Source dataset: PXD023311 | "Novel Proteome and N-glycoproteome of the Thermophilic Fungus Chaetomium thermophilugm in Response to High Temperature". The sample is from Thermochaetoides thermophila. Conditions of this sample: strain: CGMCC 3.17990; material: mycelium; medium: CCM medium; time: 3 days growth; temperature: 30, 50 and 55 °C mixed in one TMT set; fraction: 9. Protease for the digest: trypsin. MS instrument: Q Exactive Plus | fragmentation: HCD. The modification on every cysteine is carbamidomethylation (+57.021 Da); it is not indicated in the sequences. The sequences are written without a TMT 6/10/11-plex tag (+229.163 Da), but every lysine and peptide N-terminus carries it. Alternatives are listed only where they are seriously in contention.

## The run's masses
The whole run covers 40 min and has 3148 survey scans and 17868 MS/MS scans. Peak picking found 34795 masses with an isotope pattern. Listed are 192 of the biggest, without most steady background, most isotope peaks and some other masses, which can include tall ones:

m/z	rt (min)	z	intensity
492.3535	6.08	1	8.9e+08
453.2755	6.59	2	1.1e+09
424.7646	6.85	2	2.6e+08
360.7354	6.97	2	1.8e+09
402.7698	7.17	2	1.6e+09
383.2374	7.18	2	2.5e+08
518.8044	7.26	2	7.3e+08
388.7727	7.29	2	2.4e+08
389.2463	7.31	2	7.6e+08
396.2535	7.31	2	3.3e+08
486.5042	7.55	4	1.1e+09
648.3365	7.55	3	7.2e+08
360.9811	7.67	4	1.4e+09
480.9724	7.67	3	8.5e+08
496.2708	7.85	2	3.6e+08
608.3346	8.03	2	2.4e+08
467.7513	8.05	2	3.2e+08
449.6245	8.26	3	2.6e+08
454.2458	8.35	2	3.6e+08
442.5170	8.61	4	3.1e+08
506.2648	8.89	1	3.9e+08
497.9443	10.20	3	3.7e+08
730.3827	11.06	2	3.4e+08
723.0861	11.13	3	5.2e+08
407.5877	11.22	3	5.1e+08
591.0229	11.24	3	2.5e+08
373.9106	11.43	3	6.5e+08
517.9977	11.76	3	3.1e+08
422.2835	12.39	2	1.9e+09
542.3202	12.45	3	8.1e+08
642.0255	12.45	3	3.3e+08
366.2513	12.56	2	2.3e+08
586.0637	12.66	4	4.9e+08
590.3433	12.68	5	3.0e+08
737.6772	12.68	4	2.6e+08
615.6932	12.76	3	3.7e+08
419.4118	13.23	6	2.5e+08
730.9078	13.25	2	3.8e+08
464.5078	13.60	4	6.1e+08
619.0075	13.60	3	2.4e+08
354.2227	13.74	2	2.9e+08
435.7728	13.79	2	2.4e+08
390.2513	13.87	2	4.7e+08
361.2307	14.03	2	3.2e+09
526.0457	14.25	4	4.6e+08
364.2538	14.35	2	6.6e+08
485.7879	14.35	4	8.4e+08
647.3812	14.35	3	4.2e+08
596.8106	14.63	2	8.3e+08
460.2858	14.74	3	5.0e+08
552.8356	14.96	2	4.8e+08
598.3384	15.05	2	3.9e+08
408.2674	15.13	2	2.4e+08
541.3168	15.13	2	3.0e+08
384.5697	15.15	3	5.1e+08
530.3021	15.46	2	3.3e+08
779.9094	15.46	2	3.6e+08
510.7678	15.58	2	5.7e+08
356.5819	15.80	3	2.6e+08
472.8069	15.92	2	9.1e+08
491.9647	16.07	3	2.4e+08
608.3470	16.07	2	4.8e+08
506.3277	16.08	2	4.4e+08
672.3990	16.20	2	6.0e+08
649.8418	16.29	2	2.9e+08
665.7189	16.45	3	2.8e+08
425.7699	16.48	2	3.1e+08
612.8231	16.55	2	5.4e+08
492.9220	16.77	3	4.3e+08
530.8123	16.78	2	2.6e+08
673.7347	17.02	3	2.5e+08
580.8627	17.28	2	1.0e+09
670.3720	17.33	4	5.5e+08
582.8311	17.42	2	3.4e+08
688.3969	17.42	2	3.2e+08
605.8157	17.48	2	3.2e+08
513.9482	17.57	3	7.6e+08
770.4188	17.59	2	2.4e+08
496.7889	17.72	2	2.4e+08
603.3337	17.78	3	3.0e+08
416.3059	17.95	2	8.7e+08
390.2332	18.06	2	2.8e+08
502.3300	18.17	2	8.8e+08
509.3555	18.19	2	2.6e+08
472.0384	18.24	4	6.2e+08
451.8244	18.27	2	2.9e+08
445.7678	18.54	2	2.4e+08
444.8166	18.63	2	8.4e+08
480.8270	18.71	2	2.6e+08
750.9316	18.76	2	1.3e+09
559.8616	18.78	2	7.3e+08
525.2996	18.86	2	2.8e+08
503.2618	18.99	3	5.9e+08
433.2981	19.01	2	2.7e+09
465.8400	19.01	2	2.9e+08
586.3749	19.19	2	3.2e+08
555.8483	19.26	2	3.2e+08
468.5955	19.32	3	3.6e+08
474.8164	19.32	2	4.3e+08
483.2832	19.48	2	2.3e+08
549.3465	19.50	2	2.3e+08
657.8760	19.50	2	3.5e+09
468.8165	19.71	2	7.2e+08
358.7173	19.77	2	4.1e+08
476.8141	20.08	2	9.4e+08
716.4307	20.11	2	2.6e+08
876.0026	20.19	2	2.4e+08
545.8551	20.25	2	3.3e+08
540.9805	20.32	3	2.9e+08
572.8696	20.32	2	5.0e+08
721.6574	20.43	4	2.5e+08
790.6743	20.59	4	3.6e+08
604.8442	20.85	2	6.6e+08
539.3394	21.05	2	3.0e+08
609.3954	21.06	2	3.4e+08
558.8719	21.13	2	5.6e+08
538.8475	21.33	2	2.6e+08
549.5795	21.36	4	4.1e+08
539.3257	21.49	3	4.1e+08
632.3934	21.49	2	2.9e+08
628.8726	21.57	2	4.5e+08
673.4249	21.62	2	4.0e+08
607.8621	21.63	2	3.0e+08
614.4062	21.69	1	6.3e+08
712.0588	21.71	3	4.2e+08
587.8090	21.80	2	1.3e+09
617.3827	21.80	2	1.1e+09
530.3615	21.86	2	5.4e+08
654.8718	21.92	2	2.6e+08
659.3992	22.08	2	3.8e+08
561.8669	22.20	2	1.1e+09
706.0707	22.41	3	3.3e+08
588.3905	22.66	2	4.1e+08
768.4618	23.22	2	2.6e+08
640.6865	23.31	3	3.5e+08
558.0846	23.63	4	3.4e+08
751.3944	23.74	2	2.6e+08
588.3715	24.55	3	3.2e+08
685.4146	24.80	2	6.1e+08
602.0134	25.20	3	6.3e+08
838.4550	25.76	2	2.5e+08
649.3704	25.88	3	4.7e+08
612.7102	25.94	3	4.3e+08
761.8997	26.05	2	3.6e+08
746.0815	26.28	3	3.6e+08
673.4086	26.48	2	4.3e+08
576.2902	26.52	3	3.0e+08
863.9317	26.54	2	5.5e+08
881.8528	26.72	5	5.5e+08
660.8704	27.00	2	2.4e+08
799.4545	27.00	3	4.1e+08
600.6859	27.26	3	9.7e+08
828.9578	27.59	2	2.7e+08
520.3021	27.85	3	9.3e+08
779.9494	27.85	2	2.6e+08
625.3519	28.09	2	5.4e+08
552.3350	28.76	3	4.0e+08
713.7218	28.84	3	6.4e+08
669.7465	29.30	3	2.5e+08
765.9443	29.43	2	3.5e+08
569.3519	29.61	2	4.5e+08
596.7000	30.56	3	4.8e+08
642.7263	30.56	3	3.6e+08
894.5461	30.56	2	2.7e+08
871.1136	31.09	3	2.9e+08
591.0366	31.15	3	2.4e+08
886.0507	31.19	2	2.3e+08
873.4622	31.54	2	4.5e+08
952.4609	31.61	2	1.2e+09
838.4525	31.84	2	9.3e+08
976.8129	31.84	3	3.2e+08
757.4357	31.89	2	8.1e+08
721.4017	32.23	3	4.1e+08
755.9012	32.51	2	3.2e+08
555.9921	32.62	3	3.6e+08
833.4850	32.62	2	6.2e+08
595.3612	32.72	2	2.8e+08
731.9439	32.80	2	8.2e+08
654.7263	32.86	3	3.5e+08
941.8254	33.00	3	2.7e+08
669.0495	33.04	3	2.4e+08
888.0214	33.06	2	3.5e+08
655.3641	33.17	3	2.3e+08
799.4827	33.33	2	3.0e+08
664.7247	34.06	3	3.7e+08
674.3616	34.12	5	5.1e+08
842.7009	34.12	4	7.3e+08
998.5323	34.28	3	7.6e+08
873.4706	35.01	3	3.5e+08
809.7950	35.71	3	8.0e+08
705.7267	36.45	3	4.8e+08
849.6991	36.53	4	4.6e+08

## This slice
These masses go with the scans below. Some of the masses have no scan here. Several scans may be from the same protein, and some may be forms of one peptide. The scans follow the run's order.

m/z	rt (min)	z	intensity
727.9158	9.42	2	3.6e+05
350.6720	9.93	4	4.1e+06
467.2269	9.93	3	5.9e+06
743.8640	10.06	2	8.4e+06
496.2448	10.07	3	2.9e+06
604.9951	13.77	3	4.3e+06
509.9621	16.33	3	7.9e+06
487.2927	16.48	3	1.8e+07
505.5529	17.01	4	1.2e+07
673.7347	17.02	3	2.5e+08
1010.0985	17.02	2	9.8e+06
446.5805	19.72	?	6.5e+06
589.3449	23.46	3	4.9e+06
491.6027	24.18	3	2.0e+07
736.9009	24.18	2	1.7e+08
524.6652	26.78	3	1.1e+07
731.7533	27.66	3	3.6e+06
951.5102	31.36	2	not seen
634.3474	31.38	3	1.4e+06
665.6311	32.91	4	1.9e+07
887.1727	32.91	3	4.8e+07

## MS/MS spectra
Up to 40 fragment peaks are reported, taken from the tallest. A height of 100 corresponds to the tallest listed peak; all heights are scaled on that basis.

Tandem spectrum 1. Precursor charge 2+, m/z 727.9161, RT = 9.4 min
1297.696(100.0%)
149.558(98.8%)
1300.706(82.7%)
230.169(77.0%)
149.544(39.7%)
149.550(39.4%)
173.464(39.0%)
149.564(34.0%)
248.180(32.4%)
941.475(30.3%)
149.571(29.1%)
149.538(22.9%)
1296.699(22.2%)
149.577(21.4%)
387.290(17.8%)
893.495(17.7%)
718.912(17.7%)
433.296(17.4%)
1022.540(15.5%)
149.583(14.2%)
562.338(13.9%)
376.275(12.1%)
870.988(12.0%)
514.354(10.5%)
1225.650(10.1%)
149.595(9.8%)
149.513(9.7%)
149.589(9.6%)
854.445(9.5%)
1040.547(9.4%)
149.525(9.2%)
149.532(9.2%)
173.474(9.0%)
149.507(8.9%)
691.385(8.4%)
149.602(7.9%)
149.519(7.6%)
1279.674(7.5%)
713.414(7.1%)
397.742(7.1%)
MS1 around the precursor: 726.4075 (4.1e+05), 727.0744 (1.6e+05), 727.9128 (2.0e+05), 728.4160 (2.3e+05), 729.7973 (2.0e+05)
Best match: unassigned

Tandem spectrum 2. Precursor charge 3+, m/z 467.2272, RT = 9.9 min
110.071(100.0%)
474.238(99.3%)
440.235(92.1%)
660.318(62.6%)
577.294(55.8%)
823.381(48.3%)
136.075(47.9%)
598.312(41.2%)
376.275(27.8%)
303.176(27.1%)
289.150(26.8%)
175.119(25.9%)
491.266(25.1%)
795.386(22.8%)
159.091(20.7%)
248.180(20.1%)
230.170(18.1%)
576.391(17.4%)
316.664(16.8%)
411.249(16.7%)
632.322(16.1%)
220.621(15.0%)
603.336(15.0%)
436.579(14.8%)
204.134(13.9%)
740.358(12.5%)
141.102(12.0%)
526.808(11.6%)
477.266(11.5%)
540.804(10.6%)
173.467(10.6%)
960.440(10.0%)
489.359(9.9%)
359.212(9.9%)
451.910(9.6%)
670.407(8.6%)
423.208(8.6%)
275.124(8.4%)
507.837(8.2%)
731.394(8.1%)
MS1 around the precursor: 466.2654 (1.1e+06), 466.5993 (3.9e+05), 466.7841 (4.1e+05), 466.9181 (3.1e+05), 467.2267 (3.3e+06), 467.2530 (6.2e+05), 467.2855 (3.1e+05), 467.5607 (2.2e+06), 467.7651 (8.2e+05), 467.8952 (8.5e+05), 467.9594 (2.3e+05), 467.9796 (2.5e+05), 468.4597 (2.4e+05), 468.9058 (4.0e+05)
Best match: EDWYHHQR
Chance of being right: 99%
Not ruled out: nothing close
Assignments: imm H = 110.07 | imm Y = 136.08 | imm W = 159.09 | y1 = 175.12 | y3^2+ = 220.62 | cleaved tag = 230.17 | int(HH) = 275.12 | y4^2+ = 289.15 | y2 = 303.18 | b1 = 359.21 | y3-NH3 = 423.21 | y3 = 440.24 | b2 = 474.24 | y4 = 577.29 | a3 = 632.32 | b3 = 660.32 | y5 = 740.36 | a4 = 795.39 | b4 = 823.38 | b5 = 960.44

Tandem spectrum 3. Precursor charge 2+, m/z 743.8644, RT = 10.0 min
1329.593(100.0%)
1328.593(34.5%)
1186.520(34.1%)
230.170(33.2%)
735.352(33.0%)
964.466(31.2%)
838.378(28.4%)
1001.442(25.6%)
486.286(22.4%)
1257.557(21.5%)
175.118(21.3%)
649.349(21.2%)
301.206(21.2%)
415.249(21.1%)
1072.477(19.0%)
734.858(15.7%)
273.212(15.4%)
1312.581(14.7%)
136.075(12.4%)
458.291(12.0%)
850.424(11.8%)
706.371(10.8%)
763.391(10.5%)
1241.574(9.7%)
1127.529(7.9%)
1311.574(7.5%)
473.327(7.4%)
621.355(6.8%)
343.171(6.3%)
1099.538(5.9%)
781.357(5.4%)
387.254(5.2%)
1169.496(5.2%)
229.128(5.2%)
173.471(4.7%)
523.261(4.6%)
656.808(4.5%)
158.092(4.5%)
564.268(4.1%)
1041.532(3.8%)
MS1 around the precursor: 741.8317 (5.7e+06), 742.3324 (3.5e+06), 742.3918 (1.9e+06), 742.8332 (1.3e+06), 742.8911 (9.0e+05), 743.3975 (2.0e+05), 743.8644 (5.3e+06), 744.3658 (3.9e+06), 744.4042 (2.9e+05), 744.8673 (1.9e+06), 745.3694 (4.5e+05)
Best match: ANAYGGSNYNAR
Chance of being right: 99%
Not ruled out: nothing close
Assignments: imm Y = 136.08 | y1-NH3 = 158.09 | y1 = 175.12 | y2-NH3 = 229.13 | cleaved tag = 230.17 | a1 = 273.21 | b1 = 301.21 | y3-NH3 = 343.17 | a2 = 387.25 | b2 = 415.25 | a3 = 458.29 | b3 = 486.29 | y4 = 523.26 | a4 = 621.36 | b4 = 649.35 | b5 = 706.37 | prec-H2O^2+ = 734.86 | prec-NH3^2+ = 735.35 | b6 = 763.39 | y7 = 781.36 | y8 = 838.38 | b7 = 850.42 | b8 = 964.47 | y9 = 1001.44 | y10 = 1072.48 | a9 = 1099.54 | b9 = 1127.53 | y11-NH3 = 1169.50 | y11 = 1186.52 | b10 = 1241.57

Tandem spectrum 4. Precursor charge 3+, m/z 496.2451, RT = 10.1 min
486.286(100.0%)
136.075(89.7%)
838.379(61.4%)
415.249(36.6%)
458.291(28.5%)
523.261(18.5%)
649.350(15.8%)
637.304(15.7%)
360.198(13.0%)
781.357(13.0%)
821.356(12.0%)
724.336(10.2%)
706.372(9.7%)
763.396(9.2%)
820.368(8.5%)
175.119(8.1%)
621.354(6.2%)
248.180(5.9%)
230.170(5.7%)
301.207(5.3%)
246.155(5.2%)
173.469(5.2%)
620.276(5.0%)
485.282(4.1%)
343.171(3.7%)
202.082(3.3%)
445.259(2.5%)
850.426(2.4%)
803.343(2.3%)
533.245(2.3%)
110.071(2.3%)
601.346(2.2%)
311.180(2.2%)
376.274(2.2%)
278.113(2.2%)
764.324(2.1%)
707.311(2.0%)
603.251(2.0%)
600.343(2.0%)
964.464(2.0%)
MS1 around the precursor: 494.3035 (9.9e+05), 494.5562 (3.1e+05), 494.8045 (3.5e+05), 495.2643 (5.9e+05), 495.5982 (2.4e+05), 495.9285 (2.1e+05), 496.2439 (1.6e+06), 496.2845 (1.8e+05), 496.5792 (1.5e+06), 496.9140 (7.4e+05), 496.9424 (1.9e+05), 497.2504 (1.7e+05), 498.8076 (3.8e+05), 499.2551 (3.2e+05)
The same neutral mass as scan 3, at another charge and at about the same time. The peaks in common include scan 3's b5, b6, b7, b8, y1, y4, y7 and y8.
Best match: ANAYGGSNYNAR
Chance of being right: 99%
Not ruled out: nothing close
Assignments: imm Y = 136.08 | y1 = 175.12 | int(SN) = 202.08 | cleaved tag = 230.17 | y2 = 246.16 | int(NY) = 278.11 | b1 = 301.21 | y3-NH3 = 343.17 | y3 = 360.20 | b2 = 415.25 | a3 = 458.29 | b3 = 486.29 | y4 = 523.26 | y5-NH3 = 620.28 | a4 = 621.35 | y5 = 637.30 | b4 = 649.35 | b5 = 706.37 | y6-NH3 = 707.31 | y6 = 724.34 | b6 = 763.40 | y7-NH3 = 764.32 | y7 = 781.36 | y8-H2O = 820.37 | y8-NH3 = 821.36 | y8 = 838.38 | b7 = 850.43 | b8 = 964.46

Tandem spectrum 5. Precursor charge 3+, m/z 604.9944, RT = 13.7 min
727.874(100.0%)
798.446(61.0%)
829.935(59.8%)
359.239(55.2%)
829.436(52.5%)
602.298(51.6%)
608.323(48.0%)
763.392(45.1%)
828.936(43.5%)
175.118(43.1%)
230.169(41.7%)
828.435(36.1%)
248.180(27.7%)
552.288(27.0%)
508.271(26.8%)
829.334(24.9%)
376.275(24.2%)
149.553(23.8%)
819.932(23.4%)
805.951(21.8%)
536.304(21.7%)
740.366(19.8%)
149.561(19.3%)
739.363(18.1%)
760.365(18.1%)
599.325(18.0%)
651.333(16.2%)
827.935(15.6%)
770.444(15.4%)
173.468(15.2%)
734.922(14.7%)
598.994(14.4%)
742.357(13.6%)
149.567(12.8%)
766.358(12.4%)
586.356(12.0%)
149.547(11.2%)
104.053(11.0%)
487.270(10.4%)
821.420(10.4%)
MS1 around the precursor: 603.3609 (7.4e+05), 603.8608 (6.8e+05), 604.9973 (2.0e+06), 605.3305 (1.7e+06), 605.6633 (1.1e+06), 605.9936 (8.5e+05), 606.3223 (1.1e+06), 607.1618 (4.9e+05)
Best match: QEDGTVRPGLGDAIR
Chance of being right: 99%
Not ruled out: nothing close
Assignments: y1 = 175.12 | cleaved tag = 230.17 | y3 = 359.24 | b2 = 487.27 | b7^2+ = 508.27 | prec-H2O^3+ = 598.99 | prec-NH3^3+ = 599.33 | b3 = 602.30 | b12^2+ = 727.87 | b5-H2O = 742.36 | b5 = 760.37 | b13^2+ = 763.39 | y8 = 798.45 | b14^2+ = 819.93

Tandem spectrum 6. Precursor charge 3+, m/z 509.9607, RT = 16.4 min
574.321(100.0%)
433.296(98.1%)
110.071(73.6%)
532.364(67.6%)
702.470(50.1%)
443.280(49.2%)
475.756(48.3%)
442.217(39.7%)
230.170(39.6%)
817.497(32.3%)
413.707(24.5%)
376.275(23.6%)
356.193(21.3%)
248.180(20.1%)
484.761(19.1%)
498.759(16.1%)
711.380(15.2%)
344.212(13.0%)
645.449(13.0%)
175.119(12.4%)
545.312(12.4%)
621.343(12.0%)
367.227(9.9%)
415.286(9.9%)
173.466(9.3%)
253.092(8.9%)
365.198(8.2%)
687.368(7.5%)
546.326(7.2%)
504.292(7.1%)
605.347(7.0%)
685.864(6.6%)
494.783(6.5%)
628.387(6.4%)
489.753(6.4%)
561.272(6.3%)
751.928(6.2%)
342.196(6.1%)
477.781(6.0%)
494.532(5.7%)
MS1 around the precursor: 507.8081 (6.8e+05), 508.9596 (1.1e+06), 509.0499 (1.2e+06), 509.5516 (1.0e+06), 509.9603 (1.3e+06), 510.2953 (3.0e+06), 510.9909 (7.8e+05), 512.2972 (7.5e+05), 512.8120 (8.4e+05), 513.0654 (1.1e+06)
Best match: NVMHN(+0.98)GLVGK
Chance of being right: 99%
Not ruled out: nothing close
Assignments: imm H = 110.07 | cleaved tag = 230.17 | int(HN(+0.98)) = 253.09 | b1 = 344.21 | b4^2+ = 356.19 | y1 = 376.28 | b5^2+ = 413.71 | a2 = 415.29 | y2 = 433.30 | b6^2+ = 442.22 | b2 = 443.28 | y7^2+ = 477.78 | b7-H2O^2+ = 489.75 | b7^2+ = 498.76 | y3 = 532.36 | a3 = 546.33 | b3 = 574.32 | y4 = 645.45 | y5 = 702.47 | b4 = 711.38 | y6 = 817.50

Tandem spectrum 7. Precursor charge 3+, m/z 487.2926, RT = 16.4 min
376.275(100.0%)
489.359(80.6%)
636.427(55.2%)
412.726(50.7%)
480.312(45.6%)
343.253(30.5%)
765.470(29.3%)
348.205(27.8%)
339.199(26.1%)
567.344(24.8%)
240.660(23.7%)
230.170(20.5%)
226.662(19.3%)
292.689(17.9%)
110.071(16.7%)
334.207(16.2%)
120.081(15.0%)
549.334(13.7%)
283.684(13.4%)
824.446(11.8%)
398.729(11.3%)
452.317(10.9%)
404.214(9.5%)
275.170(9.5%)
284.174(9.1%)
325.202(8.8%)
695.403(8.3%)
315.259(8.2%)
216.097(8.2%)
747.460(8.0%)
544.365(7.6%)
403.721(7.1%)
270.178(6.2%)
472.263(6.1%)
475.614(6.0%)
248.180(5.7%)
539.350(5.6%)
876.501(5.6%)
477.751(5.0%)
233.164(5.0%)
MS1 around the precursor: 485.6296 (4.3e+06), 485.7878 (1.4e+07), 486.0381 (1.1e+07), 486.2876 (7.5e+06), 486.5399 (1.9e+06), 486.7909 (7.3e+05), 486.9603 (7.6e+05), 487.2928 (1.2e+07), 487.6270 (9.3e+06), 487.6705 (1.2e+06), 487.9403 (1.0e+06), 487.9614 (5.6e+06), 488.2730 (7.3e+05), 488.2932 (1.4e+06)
Best match: LHSQEFIK
Chance of being right: 99%
Not ruled out: nothing close
Assignments: imm H = 110.07 | imm F = 120.08 | int(SQ) = 216.10 | cleaved tag = 230.17 | b2^2+ = 240.66 | b3-H2O^2+ = 275.17 | b3^2+ = 284.17 | a1 = 315.26 | b4-H2O^2+ = 339.20 | b1 = 343.25 | b4^2+ = 348.21 | y1 = 376.28 | b5-H2O^2+ = 403.72 | b5-NH3^2+ = 404.21 | b5^2+ = 412.73 | a2 = 452.32 | b6-NH3^2+ = 477.75 | b2 = 480.31 | y2 = 489.36 | a3 = 539.35 | b3-H2O = 549.33 | b3 = 567.34 | y3 = 636.43 | b4 = 695.40 | y4-H2O = 747.46 | y4 = 765.47 | b5 = 824.45 | y5-NH3 = 876.50

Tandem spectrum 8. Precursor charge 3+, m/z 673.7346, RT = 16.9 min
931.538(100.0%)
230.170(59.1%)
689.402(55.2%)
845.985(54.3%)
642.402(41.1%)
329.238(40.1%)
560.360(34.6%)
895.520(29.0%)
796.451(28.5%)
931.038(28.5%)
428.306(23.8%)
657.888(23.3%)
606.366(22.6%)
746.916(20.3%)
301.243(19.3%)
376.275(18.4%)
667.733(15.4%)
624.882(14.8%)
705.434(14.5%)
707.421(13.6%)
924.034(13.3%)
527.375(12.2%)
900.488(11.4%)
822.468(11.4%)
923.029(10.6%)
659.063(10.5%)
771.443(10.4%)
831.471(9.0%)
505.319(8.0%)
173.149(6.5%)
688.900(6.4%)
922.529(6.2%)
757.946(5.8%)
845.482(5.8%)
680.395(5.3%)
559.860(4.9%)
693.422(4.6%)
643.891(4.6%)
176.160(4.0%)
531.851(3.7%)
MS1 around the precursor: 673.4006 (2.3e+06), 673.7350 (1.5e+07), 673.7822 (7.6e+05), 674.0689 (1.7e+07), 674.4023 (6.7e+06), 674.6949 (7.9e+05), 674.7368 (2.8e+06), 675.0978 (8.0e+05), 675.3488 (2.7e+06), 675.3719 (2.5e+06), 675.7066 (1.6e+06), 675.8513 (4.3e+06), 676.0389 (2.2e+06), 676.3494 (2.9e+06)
Best match: VVVDEEGKVTEK
Chance of being right: 99%
Not ruled out: nothing close
Assignments: cleaved tag = 230.17 | a1 = 301.24 | b1 = 329.24 | y1 = 376.28 | b2 = 428.31 | y2 = 505.32 | b3 = 527.38 | y5^2+ = 531.85 | y6^2+ = 560.36 | y3 = 606.37 | y7^2+ = 624.88 | b4 = 642.40 | b8^2+ = 657.89 | prec-H2O^3+ = 667.73 | y8-H2O^2+ = 680.40 | y8^2+ = 689.40 | y4 = 705.43 | b9^2+ = 707.42 | y9^2+ = 746.92 | b10^2+ = 757.95 | b5 = 771.44 | y10^2+ = 796.45 | b11^2+ = 822.47 | y11^2+ = 845.99 | b6 = 900.49

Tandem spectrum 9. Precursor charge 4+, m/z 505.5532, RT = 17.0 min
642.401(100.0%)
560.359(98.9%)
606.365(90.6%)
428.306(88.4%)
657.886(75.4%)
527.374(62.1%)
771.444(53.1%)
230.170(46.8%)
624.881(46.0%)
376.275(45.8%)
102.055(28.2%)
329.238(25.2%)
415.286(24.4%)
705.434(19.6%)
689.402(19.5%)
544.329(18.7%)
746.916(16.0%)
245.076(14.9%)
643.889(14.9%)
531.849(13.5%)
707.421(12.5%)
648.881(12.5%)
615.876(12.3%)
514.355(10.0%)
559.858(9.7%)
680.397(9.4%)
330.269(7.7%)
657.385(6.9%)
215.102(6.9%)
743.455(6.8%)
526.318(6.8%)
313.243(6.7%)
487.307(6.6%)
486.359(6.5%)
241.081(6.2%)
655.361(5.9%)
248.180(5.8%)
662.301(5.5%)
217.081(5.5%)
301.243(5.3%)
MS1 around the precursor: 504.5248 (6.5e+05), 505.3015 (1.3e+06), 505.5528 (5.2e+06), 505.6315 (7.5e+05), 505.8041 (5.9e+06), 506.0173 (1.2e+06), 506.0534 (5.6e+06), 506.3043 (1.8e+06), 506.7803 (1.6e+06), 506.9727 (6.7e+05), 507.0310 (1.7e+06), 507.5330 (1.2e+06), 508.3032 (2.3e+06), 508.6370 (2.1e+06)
The same neutral mass as scan 8, at another charge and at about the same time. The peaks in common include scan 8's y1, y3, y4, y5^2+, y6^2+, y7^2+, y8^2+ and y9^2+.
Best match: VVVDEEGKVTEK
Chance of being right: 99%
Not ruled out: nothing close
Assignments: imm E = 102.06 | int(VD) = 215.10 | int(DE-CO) = 217.08 | cleaved tag = 230.17 | int(DE) = 245.08 | a1 = 301.24 | b1 = 329.24 | y1 = 376.28 | int(GK) = 415.29 | b2 = 428.31 | y2-H2O = 487.31 | int(GKV) = 514.36 | int(EGK-H2O) = 526.32 | b3 = 527.37 | y5^2+ = 531.85 | int(EGK) = 544.33 | y6^2+ = 560.36 | y3 = 606.37 | y7-H2O^2+ = 615.88 | y7^2+ = 624.88 | b4 = 642.40 | b8-H2O^2+ = 648.88 | b8^2+ = 657.89 | y8-H2O^2+ = 680.40 | y8^2+ = 689.40 | y4 = 705.43 | b9^2+ = 707.42 | y9^2+ = 746.92 | b5 = 771.44

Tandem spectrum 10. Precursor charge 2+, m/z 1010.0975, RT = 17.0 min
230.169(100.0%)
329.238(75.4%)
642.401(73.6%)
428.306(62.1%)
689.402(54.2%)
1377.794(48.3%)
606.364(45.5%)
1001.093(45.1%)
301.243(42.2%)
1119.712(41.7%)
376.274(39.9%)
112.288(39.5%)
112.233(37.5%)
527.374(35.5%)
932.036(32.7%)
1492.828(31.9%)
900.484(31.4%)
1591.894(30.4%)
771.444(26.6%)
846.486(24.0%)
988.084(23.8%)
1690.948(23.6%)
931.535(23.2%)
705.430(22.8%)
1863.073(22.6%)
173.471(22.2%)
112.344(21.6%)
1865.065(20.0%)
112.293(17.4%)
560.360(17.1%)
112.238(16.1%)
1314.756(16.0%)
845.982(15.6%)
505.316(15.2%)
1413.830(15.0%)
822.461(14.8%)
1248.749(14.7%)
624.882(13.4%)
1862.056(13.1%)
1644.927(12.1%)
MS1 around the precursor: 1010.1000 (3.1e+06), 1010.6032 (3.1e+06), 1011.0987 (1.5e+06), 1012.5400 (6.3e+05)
The same neutral mass as scan 8, at another charge and at about the same time. The peaks in common include that scan's y1, y2, y3, y4, y6^2+, y7^2+, y8^2+ and y11^2+.
Best match: VVVDEEGKVTEK
Chance of being right: 99%
Not ruled out: nothing close
Assignments: cleaved tag = 230.17 | a1 = 301.24 | b1 = 329.24 | y1 = 376.27 | b2 = 428.31 | y2 = 505.32 | b3 = 527.37 | y6^2+ = 560.36 | y3 = 606.36 | y7^2+ = 624.88 | b4 = 642.40 | y8^2+ = 689.40 | y4 = 705.43 | b5 = 771.44 | b11^2+ = 822.46 | y11^2+ = 845.98 | y11^2+ isotope = 846.49 | b6 = 900.48 | prec-H2O^2+ = 1001.09 | y6 = 1119.71 | y7 = 1248.75 | b8 = 1314.76 | y8 = 1377.79 | b9 = 1413.83 | y9 = 1492.83 | y10 = 1591.89 | y11 = 1690.95

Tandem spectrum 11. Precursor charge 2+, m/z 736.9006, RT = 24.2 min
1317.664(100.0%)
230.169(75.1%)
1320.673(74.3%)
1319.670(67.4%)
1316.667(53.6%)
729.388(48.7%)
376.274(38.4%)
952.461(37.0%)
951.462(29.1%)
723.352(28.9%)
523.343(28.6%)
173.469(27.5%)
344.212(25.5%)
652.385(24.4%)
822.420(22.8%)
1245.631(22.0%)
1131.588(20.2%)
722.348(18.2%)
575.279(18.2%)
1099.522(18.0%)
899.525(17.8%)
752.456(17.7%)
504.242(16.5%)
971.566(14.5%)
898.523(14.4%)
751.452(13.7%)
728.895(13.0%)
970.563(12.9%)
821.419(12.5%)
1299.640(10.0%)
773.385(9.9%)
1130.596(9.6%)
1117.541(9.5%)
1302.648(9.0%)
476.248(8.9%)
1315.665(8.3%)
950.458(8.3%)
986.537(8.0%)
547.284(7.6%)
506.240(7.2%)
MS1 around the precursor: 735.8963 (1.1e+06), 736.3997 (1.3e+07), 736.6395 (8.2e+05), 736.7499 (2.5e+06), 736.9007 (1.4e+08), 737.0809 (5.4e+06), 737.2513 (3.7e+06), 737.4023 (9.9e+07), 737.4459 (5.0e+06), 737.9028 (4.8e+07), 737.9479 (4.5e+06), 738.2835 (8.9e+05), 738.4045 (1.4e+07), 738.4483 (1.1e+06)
Best match: NCAFVEFK
Chance of being right: 99%
Not ruled out: nothing close
Assignments: cleaved tag = 230.17 | b1 = 344.21 | y1 = 376.27 | a2 = 476.25 | b2 = 504.24 | y2 = 523.34 | a3 = 547.28 | b3 = 575.28 | y3 = 652.39 | b4 = 722.35 | y4 = 751.45 | b5 = 821.42 | y5 = 898.52 | b6 = 950.46

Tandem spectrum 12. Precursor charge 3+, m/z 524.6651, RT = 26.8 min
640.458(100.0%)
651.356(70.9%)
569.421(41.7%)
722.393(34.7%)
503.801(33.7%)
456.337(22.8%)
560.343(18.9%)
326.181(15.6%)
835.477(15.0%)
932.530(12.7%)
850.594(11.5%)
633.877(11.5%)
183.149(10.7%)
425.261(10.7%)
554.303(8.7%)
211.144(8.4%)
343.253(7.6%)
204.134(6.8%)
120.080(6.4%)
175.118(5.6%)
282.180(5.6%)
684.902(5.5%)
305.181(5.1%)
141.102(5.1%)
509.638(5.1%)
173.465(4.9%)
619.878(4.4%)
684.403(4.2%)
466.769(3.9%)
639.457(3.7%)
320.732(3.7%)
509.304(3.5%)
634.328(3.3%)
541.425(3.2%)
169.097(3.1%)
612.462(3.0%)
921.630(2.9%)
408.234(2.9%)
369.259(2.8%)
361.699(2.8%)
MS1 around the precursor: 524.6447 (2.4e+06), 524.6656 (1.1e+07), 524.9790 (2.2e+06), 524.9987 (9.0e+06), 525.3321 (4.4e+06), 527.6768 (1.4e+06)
Best match: LLLAPLAPEHIR
Chance of being right: 99%
Not ruled out: nothing close
Assignments: int(AP-CO) = 141.10 | int(AP) = 169.10 | y1 = 175.12 | int(PL-CO) = 183.15 | int(PL) = 211.14 | int(LAP) = 282.18 | y5^2+ = 326.18 | b1 = 343.25 | y6^2+ = 361.70 | y3-NH3 = 408.23 | y3 = 425.26 | b2 = 456.34 | y8^2+ = 466.77 | a3 = 541.43 | y4 = 554.30 | b3 = 569.42 | a4 = 612.46 | y5-NH3 = 634.33 | b4 = 640.46 | y5 = 651.36 | y6 = 722.39 | y7 = 835.48 | b6 = 850.59 | b7 = 921.63 | y8 = 932.53

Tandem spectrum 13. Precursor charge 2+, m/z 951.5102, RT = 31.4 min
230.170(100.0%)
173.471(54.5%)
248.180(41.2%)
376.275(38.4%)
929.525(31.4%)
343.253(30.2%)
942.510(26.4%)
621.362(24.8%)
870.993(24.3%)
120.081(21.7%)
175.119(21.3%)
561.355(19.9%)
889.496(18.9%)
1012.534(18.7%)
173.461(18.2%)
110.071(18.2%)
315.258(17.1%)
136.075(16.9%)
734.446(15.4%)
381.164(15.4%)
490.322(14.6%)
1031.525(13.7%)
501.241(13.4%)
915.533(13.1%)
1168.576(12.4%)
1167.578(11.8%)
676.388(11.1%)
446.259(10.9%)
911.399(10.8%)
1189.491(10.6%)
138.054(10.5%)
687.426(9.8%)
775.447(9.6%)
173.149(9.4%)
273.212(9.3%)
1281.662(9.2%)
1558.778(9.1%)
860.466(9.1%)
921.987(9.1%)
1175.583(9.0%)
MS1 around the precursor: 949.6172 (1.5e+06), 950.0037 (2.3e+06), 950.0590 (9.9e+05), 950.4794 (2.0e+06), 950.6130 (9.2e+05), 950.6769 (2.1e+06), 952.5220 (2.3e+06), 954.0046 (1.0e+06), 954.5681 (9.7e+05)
Best match: IFMLYDAQEGQK via the M+1 peak
Chance of being right: 99%
Not ruled out: nothing close
Assignments: imm F = 120.08 | imm Y = 136.08 | cleaved tag = 230.17 | a1 = 315.26 | b1 = 343.25 | y1 = 376.28 | b2 = 490.32 | y3 = 561.36 | b3 = 621.36 | b4 = 734.45 | y6 = 889.50 | b6 = 1012.53 | y8 = 1167.58 | y8 isotope = 1168.58 | y11 = 1558.78

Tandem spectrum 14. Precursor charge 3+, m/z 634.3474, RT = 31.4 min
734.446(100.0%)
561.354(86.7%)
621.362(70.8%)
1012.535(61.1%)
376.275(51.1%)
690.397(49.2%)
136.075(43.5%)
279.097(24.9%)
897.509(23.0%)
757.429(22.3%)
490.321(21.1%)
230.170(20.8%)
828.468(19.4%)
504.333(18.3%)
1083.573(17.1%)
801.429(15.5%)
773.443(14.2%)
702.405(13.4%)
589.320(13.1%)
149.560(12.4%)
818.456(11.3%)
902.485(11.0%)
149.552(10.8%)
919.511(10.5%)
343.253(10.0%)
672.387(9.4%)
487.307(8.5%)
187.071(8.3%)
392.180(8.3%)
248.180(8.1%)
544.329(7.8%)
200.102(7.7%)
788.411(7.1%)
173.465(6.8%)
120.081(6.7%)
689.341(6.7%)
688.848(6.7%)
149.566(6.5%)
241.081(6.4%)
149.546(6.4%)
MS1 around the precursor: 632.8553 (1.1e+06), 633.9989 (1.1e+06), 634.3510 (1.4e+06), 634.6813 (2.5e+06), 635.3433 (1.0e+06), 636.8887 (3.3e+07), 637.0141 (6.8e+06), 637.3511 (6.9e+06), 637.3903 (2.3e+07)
Best match: IFMLYDAQEGQK
Chance of being right: 99%
Not ruled out: nothing close
Assignments: imm F = 120.08 | imm Y = 136.08 | int(DA) = 187.07 | int(AQ) = 200.10 | cleaved tag = 230.17 | int(YD) = 279.10 | b1 = 343.25 | y1 = 376.28 | int(LYD) = 392.18 | y2-NH3 = 487.31 | b2 = 490.32 | y2 = 504.33 | y3-NH3 = 544.33 | y3 = 561.35 | b3 = 621.36 | y4-H2O = 672.39 | y4 = 690.40 | b4 = 734.45 | y5-NH3 = 801.43 | y5 = 818.46 | b5 = 897.51 | b6 = 1012.54 | b7 = 1083.57

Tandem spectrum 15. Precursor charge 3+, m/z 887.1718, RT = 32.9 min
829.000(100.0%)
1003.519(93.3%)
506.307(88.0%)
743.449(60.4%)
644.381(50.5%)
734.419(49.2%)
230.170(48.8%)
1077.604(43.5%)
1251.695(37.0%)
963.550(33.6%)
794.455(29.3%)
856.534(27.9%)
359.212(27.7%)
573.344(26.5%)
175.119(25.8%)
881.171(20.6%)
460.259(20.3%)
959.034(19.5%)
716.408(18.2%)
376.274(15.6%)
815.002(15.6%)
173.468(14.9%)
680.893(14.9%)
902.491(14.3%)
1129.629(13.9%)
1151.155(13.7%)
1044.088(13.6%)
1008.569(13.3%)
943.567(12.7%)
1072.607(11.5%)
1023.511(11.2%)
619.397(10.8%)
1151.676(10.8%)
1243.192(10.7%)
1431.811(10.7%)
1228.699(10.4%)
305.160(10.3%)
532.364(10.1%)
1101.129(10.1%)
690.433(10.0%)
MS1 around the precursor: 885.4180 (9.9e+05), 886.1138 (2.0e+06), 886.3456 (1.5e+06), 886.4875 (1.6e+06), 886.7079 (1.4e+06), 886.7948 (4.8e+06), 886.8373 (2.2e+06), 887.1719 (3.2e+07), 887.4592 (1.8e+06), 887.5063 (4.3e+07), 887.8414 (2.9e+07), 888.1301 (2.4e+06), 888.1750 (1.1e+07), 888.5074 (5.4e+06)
Best match: ETLAVLSEGVAKPGDIDALFR
Chance of being right: 99%
Not ruled out: nothing close
Assignments: y1 = 175.12 | cleaved tag = 230.17 | y2-NH3 = 305.16 | b1 = 359.21 | b2 = 460.26 | y4 = 506.31 | b3 = 573.34 | b4 = 644.38 | y10^2+ = 680.89 | y11^2+ = 716.41 | y6 = 734.42 | b5 = 743.45 | y13^2+ = 794.46 | b12^2+ = 829.00 | b6 = 856.53 | prec-H2O^3+ = 881.17 | y15^2+ = 902.49 | b7 = 943.57 | y16^2+ = 959.03 | b15^2+ = 963.55 | y9 = 1003.52 | y17^2+ = 1008.57 | y18^2+ = 1044.09 | b8 = 1072.61 | b17^2+ = 1077.60 | b9 = 1129.63 | y20^2+ = 1151.16 | b10 = 1228.70 | b20^2+ = 1243.19 | y11 = 1431.81

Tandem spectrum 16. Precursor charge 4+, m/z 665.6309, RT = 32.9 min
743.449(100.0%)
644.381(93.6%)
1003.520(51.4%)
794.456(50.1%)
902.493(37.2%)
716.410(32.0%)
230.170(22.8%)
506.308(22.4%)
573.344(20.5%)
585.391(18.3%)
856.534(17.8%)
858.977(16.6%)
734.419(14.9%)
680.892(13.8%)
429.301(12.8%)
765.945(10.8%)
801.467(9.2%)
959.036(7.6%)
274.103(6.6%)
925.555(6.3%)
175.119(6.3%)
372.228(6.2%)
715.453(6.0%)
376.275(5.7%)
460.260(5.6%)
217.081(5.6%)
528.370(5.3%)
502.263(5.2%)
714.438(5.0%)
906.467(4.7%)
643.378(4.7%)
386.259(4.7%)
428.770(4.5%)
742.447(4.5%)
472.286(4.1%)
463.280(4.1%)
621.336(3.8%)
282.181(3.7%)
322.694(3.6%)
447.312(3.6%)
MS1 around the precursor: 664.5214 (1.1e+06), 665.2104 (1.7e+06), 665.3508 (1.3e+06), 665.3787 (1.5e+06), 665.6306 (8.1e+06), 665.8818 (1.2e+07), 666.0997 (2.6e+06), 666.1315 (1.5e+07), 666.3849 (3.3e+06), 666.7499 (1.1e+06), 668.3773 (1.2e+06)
Same neutral mass as scan 15, in a different charge state and at about the same time. The peaks in common include scan 15's y4, y6, y9, y10^2+, y11^2+, y13^2+, y15^2+ and y16^2+.
Best match: ETLAVLSEGVAKPGDIDALFR
Chance of being right: 99%
Not ruled out: nothing close
Assignments: y1 = 175.12 | int(SE) = 217.08 | cleaved tag = 230.17 | int(SEG) = 274.10 | int(AK) = 429.30 | b2 = 460.26 | y9^2+ = 502.26 | y4 = 506.31 | int(VAK) = 528.37 | b3 = 573.34 | int(GVAK) = 585.39 | y5 = 621.34 | b4 = 644.38 | y10^2+ = 680.89 | a5 = 715.45 | y11^2+ = 716.41 | y6 = 734.42 | b5 = 743.45 | y12^2+ = 765.95 | y13^2+ = 794.46 | b6 = 856.53 | y14^2+ = 858.98 | y15^2+ = 902.49 | y8 = 906.47 | b7-H2O = 925.56 | y16^2+ = 959.04 | y9 = 1003.52

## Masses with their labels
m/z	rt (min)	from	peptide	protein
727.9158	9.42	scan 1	no label	-
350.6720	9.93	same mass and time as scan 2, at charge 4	EDWYHHQR	UDP-galactopyranose mutase-like protein (G0RZF1)
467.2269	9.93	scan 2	EDWYHHQR	UDP-galactopyranose mutase-like protein (G0RZF1)
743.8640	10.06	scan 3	ANAYGGSNYNAR	Uncharacterized protein (G0S697)
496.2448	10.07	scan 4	ANAYGGSNYNAR	Uncharacterized protein (G0S697)
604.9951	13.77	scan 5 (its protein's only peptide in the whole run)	QEDGTVRPGLGDAIR	Putative cleavage and polyadenylation protein (G0SHT0) (rests on one peptide)
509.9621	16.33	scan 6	NVMHN(+0.98)GLVGK	tRNA (guanine(26)-N(2))-dimethyltransferase (G0S8J4)
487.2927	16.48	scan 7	LHSQEFIK	tRNA (guanine(26)-N(2))-dimethyltransferase (G0S8J4)
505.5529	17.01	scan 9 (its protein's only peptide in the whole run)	VVVDEEGKVTEK	Lactose permease-like protein (G0SC27) (rests on one peptide)
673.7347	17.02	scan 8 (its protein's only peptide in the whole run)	VVVDEEGKVTEK	Lactose permease-like protein (G0SC27) (rests on one peptide)
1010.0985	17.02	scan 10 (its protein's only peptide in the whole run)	VVVDEEGKVTEK	Lactose permease-like protein (G0SC27) (rests on one peptide)
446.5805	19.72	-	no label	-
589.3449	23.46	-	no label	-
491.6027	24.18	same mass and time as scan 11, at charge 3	NCAFVEFK	Uncharacterized protein (G0S697)
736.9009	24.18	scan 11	NCAFVEFK	Uncharacterized protein (G0S697)
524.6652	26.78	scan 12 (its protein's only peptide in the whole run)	LLLAPLAPEHIR	Fumarylacetoacetase-like C-terminal domain-containing protein (G0SCI3) (rests on one peptide)
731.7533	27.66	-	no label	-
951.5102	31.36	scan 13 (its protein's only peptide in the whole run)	IFMLYDAQEGQK via the M+1 peak	Endosomal peripheral membrane protein (G0SAB9) (rests on one peptide)
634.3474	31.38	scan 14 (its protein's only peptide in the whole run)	IFMLYDAQEGQK	Endosomal peripheral membrane protein (G0SAB9) (rests on one peptide)
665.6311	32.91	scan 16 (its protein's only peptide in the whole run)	ETLAVLSEGVAKPGDIDALFR	3-hydroxyacyl-CoA dehydrogenase-like protein (G0S6H4) (rests on one peptide)
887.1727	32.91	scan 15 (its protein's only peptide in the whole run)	ETLAVLSEGVAKPGDIDALFR	3-hydroxyacyl-CoA dehydrogenase-like protein (G0S6H4) (rests on one peptide)

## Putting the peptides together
- Scans 3, 4 and 11: 2 peptides of Uncharacterized protein (CTHT_0025970, G0S697, Chaetomium thermophilum). These scans cover residues 436-443 and 473-484 of its 530 residues.
- Scans 6 and 7: 2 peptides of tRNA (guanine(26)-N(2))-dimethyltransferase (CTHT_0038300, G0S8J4, Chaetomium thermophilum). These scans cover residues 222-231 and 450-457 of its 694 residues.